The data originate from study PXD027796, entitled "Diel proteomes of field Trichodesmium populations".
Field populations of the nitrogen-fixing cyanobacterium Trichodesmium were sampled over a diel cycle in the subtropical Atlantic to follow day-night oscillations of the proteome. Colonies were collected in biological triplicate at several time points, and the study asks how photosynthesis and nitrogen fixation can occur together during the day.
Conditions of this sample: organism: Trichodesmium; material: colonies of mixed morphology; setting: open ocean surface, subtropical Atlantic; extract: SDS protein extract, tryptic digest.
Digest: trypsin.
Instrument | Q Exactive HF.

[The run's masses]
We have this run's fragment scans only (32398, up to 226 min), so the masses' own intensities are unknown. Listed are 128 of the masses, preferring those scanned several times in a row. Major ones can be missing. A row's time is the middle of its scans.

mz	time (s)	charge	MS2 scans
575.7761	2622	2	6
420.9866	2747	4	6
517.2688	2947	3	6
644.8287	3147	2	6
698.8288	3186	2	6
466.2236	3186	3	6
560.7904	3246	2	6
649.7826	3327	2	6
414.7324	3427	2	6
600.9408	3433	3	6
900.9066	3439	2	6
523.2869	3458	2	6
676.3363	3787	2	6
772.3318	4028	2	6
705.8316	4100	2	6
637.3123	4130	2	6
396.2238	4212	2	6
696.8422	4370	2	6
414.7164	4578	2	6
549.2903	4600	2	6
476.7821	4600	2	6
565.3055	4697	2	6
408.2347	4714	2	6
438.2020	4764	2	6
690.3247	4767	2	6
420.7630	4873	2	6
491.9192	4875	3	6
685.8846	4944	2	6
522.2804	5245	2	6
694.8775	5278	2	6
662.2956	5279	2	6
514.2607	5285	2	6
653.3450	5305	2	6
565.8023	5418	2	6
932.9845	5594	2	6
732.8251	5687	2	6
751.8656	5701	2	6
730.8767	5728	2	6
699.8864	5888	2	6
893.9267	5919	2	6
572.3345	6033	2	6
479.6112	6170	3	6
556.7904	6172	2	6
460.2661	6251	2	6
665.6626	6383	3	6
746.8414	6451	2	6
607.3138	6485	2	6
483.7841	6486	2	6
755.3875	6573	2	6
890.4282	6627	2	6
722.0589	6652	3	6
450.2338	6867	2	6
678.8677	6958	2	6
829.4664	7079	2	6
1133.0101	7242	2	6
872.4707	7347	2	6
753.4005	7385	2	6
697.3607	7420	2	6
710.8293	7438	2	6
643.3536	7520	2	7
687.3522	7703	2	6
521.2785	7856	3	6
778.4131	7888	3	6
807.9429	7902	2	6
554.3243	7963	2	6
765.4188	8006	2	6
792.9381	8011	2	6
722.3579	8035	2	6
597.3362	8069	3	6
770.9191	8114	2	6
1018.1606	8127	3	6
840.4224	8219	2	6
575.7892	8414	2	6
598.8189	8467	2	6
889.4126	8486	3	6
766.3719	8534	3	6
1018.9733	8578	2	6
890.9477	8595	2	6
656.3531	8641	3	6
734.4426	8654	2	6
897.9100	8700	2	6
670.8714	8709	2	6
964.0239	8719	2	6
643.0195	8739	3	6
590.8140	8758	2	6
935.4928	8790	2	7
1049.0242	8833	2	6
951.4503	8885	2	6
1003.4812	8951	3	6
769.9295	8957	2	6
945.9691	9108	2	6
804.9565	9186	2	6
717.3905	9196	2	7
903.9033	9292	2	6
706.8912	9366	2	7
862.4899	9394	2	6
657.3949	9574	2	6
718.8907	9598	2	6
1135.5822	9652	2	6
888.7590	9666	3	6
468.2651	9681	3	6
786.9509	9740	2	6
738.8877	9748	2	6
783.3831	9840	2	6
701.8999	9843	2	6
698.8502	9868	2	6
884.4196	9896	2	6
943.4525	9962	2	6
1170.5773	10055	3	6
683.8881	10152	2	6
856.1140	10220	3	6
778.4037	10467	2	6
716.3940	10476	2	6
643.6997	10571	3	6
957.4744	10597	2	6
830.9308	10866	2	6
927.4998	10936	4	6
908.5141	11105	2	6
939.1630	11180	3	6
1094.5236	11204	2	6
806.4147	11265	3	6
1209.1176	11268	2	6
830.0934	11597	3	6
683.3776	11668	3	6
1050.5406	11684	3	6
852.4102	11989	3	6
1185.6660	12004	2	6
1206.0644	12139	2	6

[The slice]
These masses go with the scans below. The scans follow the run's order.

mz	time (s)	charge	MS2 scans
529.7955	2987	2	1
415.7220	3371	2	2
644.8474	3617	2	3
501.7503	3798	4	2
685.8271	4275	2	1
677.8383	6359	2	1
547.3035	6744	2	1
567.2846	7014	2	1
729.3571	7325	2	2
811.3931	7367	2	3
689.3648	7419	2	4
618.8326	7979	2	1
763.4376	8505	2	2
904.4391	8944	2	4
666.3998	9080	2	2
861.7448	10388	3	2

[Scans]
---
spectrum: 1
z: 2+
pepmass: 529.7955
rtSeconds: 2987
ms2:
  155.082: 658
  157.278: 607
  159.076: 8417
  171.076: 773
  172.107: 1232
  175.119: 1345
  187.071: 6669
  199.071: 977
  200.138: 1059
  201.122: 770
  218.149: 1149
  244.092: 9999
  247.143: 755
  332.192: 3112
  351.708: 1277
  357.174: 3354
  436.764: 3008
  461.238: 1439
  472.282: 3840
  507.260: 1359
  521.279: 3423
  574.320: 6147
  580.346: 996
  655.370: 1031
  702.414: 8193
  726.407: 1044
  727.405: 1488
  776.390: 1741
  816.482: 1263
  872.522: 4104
Assigned peaks:
218.15: y2
332.19: y3
461.24: y4
574.32: y5
702.41: y6
351.71: y6++
872.52: y8
436.76: y8++
472.28: y9++
187.07: b2
244.09: b3
357.17: b4
727.41: b7
200.14: y2-H2O
201.12: y2-NH3
580.35: b6-H2O
159.08: a2
521.28: prec-NH3++
Top hit: DAGLKLENAK - near certain

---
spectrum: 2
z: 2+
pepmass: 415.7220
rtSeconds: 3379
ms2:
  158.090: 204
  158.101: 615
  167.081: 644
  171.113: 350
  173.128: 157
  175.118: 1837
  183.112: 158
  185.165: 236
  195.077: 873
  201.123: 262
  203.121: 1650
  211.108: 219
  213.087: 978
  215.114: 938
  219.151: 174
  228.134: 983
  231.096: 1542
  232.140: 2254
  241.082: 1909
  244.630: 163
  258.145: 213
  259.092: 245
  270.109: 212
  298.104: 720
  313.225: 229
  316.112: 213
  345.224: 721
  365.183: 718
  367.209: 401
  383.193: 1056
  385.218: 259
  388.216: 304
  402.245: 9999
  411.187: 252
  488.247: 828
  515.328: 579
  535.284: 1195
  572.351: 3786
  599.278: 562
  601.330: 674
Assigned peaks:
175.12: y1
232.14: y2
345.22: y3
402.25: y4
515.33: y5
572.35: y6
259.09: b2
316.11: b3
158.09: y1-NH3
215.11: y2-NH3
385.22: y4-NH3
241.08: b2-H2O
298.10: b3-H2O
411.19: b4-H2O
231.10: a2
171.11: internal-GI
228.13: internal-GIG
Top hit: EEGIGIGR - near certain

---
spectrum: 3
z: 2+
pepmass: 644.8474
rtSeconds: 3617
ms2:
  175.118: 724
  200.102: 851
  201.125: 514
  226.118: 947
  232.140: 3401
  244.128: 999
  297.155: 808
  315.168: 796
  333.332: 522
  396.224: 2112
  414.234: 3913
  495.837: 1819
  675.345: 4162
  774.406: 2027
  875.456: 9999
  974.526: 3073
Assigned peaks:
175.12: y1
232.14: y2
675.35: y6
774.41: y7
875.46: y8
974.53: y9
315.17: b3
414.23: b4
297.16: b3-H2O
396.22: b4-H2O
244.13: internal-DK
Top hit: ADKVTVTLNDGR - near certain

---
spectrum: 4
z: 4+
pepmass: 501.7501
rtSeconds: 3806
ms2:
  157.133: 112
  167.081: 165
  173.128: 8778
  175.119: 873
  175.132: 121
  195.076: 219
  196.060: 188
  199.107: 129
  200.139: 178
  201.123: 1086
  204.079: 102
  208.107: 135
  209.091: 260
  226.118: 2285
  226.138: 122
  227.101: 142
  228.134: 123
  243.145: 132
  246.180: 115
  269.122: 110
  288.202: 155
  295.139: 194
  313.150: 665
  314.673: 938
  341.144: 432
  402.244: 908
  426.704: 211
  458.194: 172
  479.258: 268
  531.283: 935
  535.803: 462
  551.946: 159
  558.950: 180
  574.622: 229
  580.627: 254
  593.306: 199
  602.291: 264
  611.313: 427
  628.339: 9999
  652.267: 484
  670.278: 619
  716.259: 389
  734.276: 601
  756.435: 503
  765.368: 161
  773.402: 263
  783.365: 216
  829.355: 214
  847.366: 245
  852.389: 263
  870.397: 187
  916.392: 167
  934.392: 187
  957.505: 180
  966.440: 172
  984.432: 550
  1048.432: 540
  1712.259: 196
Assigned peaks:
175.12: y1
288.20: y2
402.24: y3
531.28: y4
628.34: y5
314.67: y5++
756.44: y6
957.51: y8
479.26: y8++
535.80: y9++
593.31: y10++
558.95: y14+++
201.12: b2
934.39: b8
611.31: y5-NH3
870.40: b8-CH4SO
916.39: b8-H2O
173.13: a2
199.11: internal-PE-CO
200.14: internal-NI-CO
209.09: internal-PE-H2O
227.10: internal-PE
228.13: internal-NI
243.15: internal-NK
341.14: internal-PEN
458.19: internal-GRED
Top hit: SIEM[Oxidation]GREDLSNKPENIR - near certain

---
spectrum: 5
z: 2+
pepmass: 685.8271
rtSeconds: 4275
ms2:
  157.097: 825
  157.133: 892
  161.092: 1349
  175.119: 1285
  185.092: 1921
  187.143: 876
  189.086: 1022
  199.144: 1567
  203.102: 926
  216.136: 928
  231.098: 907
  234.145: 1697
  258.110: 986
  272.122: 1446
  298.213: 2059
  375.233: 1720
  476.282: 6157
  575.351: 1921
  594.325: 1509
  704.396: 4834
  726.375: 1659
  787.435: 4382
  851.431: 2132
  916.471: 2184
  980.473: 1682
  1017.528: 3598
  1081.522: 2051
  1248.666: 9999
Assigned peaks:
175.12: y1
375.23: y3
476.28: y4
575.35: y5
704.40: y6
851.43: y7
980.47: y8
1081.52: y9
189.09: b2
787.44: y7-CH4SO
916.47: y8-CH4SO
1017.53: y9-CH4SO
272.12: b3-H2O
161.09: a2
185.09: internal-TT-H2O
203.10: internal-TT
231.10: internal-TE
Top hit: TSTTEM[Oxidation]EVTSIR - near certain

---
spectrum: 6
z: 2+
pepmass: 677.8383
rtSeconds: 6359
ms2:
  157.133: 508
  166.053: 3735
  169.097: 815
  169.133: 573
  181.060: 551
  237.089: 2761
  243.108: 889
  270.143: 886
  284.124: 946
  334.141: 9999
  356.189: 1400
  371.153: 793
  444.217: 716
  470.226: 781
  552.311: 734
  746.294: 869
Assigned peaks:
166.05: y1
237.09: y2
334.14: y3
243.11: b2
356.19: b3
552.31: b5
270.14: y3-CH4SO
169.10: internal-PA
284.12: internal-PGE
371.15: internal-PGES
470.23: internal-PGESV
Top hit: QNLPVPGESVPAM[Oxidation] - near certain

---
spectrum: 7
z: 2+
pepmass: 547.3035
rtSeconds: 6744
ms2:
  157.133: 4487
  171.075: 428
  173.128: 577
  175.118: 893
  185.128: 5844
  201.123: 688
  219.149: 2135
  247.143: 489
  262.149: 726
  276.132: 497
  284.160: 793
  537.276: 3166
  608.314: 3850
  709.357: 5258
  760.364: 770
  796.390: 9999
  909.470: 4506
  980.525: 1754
Assigned peaks:
175.12: y1
262.15: y2
537.28: y4
608.31: y5
709.36: y6
796.39: y7
909.47: y8
980.53: y9
185.13: b2
157.13: a2
173.13: internal-LS-CO
201.12: internal-LS
276.13: internal-FQ
Top hit: LALSTAFQSR - near certain

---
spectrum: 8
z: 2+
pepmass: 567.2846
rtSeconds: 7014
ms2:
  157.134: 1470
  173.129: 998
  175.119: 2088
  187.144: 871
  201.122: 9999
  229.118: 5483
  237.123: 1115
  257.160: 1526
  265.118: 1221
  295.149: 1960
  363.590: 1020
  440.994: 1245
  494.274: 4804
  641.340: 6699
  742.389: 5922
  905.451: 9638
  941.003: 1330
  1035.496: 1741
Assigned peaks:
175.12: y1
494.27: y4
641.34: y5
742.39: y6
905.45: y7
229.12: b2
257.16: y2-NH3
201.12: a2
237.12: internal-YT-CO
265.12: internal-YT
Top hit: VEYTFGYVR - near certain

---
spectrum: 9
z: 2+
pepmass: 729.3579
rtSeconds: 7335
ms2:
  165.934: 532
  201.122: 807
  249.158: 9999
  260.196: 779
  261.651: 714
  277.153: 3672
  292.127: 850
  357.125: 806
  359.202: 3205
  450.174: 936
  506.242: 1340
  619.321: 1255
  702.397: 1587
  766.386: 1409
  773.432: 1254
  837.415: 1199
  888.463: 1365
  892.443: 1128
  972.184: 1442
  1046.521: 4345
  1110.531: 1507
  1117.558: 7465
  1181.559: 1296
Assigned peaks:
359.20: y3
506.24: y4
619.32: y5
766.39: y6
837.42: y7
1110.53: y10
1181.56: y11
277.15: b2
773.43: y7-CH4SO
1046.52: y10-CH4SO
1117.56: y11-CH4SO
249.16: a2
292.13: internal-YAG
Top hit: IYAGTDAFLM[Oxidation]PSR - near certain

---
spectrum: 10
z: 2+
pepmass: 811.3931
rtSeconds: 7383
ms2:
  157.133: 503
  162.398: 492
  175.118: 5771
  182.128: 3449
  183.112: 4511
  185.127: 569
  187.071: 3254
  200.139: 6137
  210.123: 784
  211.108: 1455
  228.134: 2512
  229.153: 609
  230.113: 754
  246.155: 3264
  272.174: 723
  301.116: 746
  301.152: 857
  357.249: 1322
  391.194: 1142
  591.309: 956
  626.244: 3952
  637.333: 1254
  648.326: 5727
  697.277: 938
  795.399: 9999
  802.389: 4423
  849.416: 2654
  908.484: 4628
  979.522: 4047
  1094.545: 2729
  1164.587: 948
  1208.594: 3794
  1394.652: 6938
Assigned peaks:
175.12: y1
391.19: y3
591.31: y5
648.33: y6
795.40: y7
908.48: y8
979.52: y9
1094.55: y10
1208.59: y11
1394.65: y13
228.13: b2
210.12: b2-H2O
211.11: b2-NH3
626.24: b6-NH3
697.28: b7-NH3
200.14: a2
802.39: prec-H2O++
157.13: internal-AI-CO
185.13: internal-AI
187.07: internal-GE
301.12: internal-GEN
Top hit: QVGENDAIFGTVTDR - near certain

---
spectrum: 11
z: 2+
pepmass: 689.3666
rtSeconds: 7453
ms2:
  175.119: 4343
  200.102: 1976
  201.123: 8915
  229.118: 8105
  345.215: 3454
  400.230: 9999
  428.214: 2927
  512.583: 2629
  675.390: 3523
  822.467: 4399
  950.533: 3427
Assigned peaks:
175.12: y1
400.23: y3
675.39: y5
822.47: y6
950.53: y7
229.12: b2
428.21: b4
201.12: a2
200.10: internal-AQ
Top hit: DLAQQFFKPQR - near certain

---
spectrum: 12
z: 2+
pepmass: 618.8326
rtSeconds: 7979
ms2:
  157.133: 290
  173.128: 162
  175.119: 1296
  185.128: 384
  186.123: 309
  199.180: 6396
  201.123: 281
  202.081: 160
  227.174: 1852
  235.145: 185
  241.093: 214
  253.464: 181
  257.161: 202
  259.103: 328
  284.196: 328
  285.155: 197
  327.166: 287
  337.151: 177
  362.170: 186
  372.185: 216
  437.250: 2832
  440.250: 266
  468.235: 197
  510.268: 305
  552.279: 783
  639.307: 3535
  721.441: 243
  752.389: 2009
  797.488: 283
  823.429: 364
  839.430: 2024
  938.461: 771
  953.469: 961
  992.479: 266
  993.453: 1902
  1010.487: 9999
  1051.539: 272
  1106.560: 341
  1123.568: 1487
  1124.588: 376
Assigned peaks:
175.12: y1
437.25: y3
552.28: y4
639.31: y5
752.39: y6
839.43: y7
953.47: y8
1010.49: y9
1123.57: y10
227.17: b2
284.20: b3
257.16: y2-NH3
468.24: y8-H2O++
992.48: y9-H2O
993.45: y9-NH3
199.18: a2
173.13: internal-SL-CO
201.12: internal-SL
202.08: internal-NS
241.09: internal-GNS-H2O
259.10: internal-GNS
285.16: internal-LGN
372.19: internal-LGNS
Top hit: LLGNSLSDYVR - near certain

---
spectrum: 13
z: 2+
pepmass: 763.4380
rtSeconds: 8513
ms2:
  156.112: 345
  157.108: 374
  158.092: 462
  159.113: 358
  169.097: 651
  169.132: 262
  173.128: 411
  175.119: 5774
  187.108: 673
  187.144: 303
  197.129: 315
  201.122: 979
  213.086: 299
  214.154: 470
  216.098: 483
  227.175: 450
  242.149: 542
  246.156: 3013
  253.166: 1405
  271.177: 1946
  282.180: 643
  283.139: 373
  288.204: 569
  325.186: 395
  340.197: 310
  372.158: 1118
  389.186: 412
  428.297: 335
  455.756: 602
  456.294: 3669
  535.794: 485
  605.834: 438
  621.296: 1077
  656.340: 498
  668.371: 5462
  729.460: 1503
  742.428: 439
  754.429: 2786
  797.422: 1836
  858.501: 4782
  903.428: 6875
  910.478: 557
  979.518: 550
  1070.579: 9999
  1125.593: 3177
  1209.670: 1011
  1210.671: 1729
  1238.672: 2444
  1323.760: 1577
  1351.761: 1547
Assigned peaks:
175.12: y1
288.20: y2
729.46: y6
858.50: y7
1070.58: y9
535.79: y9++
187.11: b2
456.29: b4
668.37: b6
797.42: b7
455.76: b8++
1125.59: b10
1238.67: b11
1351.76: b12
157.11: y1-H2O
158.09: y1-NH3
271.18: y2-NH3
1209.67: y10-NH3
169.10: b2-H2O
282.18: b3-H2O
979.52: b9-H2O
159.11: a2
428.30: a4
1210.67: a11
1323.76: a12
754.43: prec-H2O++
173.13: internal-SI-CO
201.12: internal-SI
213.09: internal-PD
216.10: internal-SQ
227.18: internal-II
Top hit: VSIRPDEISQIIR - near certain
Another precursor seems to contribute: QLM[Oxidation]PAVTIGNTQIPANPYDAR (3+, m/z 762.72): b2 242.15, y2 246.16, b3 389.19, y5 621.30, b6 656.34, y8 903.43

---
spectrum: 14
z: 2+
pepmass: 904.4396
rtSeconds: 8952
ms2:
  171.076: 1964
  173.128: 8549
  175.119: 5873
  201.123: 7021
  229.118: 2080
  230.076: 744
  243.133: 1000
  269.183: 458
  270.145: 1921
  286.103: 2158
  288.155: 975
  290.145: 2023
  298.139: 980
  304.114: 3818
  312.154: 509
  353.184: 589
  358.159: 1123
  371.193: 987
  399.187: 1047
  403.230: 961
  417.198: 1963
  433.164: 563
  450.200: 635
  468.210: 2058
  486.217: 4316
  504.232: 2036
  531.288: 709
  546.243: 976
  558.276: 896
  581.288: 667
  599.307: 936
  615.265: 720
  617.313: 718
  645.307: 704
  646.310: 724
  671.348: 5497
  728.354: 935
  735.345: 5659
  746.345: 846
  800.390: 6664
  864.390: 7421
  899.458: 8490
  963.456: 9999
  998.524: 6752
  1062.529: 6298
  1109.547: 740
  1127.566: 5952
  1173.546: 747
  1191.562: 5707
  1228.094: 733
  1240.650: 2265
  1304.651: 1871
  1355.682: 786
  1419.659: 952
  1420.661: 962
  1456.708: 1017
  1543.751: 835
Assigned peaks:
175.12: y1
290.15: y2
403.23: y3
531.29: y4
735.35: y6
864.39: y7
963.46: y8
1062.53: y9
1191.56: y10
1304.65: y11
201.12: b2
288.16: b3
504.23: b5
617.31: b6
671.35: y6-CH4SO
800.39: y7-CH4SO
899.46: y8-CH4SO
998.52: y9-CH4SO
1127.57: y10-CH4SO
1173.55: y10-H2O
1240.65: y11-CH4SO
1355.68: y12-CH4SO
1543.75: y14-CH4SO
270.15: b3-H2O
371.19: b4-H2O
486.22: b5-H2O
599.31: b6-H2O
173.13: a2
229.12: internal-DL
243.13: internal-LE
286.10: internal-STD-H2O
304.11: internal-STD
358.16: internal-DLE
417.20: internal-LSTD
Top hit: SLSTDLEVVEGM[Oxidation]QIDR - near certain

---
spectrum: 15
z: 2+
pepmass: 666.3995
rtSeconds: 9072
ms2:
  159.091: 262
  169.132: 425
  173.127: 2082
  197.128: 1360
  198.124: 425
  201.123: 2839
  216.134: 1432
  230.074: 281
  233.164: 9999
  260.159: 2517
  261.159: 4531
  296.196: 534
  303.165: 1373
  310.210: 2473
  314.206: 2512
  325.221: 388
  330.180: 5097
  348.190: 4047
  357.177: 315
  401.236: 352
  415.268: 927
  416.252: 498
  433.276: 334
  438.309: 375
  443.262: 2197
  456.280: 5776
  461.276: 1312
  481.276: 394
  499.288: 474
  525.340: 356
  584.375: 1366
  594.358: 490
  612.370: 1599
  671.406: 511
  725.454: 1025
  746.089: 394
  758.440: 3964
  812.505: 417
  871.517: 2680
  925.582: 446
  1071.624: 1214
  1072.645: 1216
Assigned peaks:
260.16: y2
456.28: y4
584.38: y5
671.41: y6
758.44: y7
871.52: y8
261.16: b2
348.19: b3
461.28: b4
1072.65: b10
330.18: b3-H2O
443.26: b4-H2O
233.16: a2
169.13: internal-PV-CO
173.13: internal-IS-CO
197.13: internal-PV
198.12: internal-SK-H2O
201.12: internal-IS
216.13: internal-SK
296.20: internal-ISL-H2O
303.17: internal-SSK
310.21: internal-PVI
314.21: internal-ISL
325.22: internal-KPV
401.24: internal-SLIS
416.25: internal-ISSK
438.31: internal-KPVI
Top hit: FISLISSKPVIQ - near certain

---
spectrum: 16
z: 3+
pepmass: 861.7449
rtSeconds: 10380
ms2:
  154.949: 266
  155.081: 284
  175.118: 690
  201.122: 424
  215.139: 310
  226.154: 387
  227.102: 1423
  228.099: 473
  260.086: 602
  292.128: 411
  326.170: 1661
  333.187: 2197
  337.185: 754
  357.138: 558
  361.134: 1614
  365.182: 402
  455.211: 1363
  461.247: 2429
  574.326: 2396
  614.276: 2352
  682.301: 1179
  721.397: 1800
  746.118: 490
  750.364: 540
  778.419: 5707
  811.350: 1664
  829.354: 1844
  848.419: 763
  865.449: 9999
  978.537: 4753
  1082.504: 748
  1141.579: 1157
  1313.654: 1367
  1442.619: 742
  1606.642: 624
Assigned peaks:
175.12: y1
333.19: y3
461.25: y4
574.33: y5
721.40: y6
778.42: y7
865.45: y8
978.54: y9
1141.58: y10
1313.65: y12
829.35: b8
1082.50: b11
1442.62: b15
848.42: y8-NH3
357.14: b4-H2O
682.30: b7-H2O
811.35: b8-H2O
155.08: internal-PG
201.12: internal-VT
227.10: internal-PE
260.09: internal-SGD
292.13: internal-SGF
326.17: internal-PEV
361.13: internal-TSGD
455.21: internal-PEVE
Top hit: EGTSPEVEPGVTSGDYLSGFIQGTR - near certain

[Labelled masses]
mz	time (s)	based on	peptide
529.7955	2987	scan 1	DAGLKLENAK
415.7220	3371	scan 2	EEGIGIGR
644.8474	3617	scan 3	ADKVTVTLNDGR
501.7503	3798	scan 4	SIEM[Oxidation]GREDLSNKPENIR
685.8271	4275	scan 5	TSTTEM[Oxidation]EVTSIR
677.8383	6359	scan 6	QNLPVPGESVPAM[Oxidation]
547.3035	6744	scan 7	LALSTAFQSR
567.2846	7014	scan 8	VEYTFGYVR
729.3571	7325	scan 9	IYAGTDAFLM[Oxidation]PSR
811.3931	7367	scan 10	QVGENDAIFGTVTDR
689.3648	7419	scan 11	DLAQQFFKPQR
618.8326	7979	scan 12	LLGNSLSDYVR
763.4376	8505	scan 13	VSIRPDEISQIIR
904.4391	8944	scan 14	SLSTDLEVVEGM[Oxidation]QIDR
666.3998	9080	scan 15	FISLISSKPVIQ
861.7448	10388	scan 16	EGTSPEVEPGVTSGDYLSGFIQGTR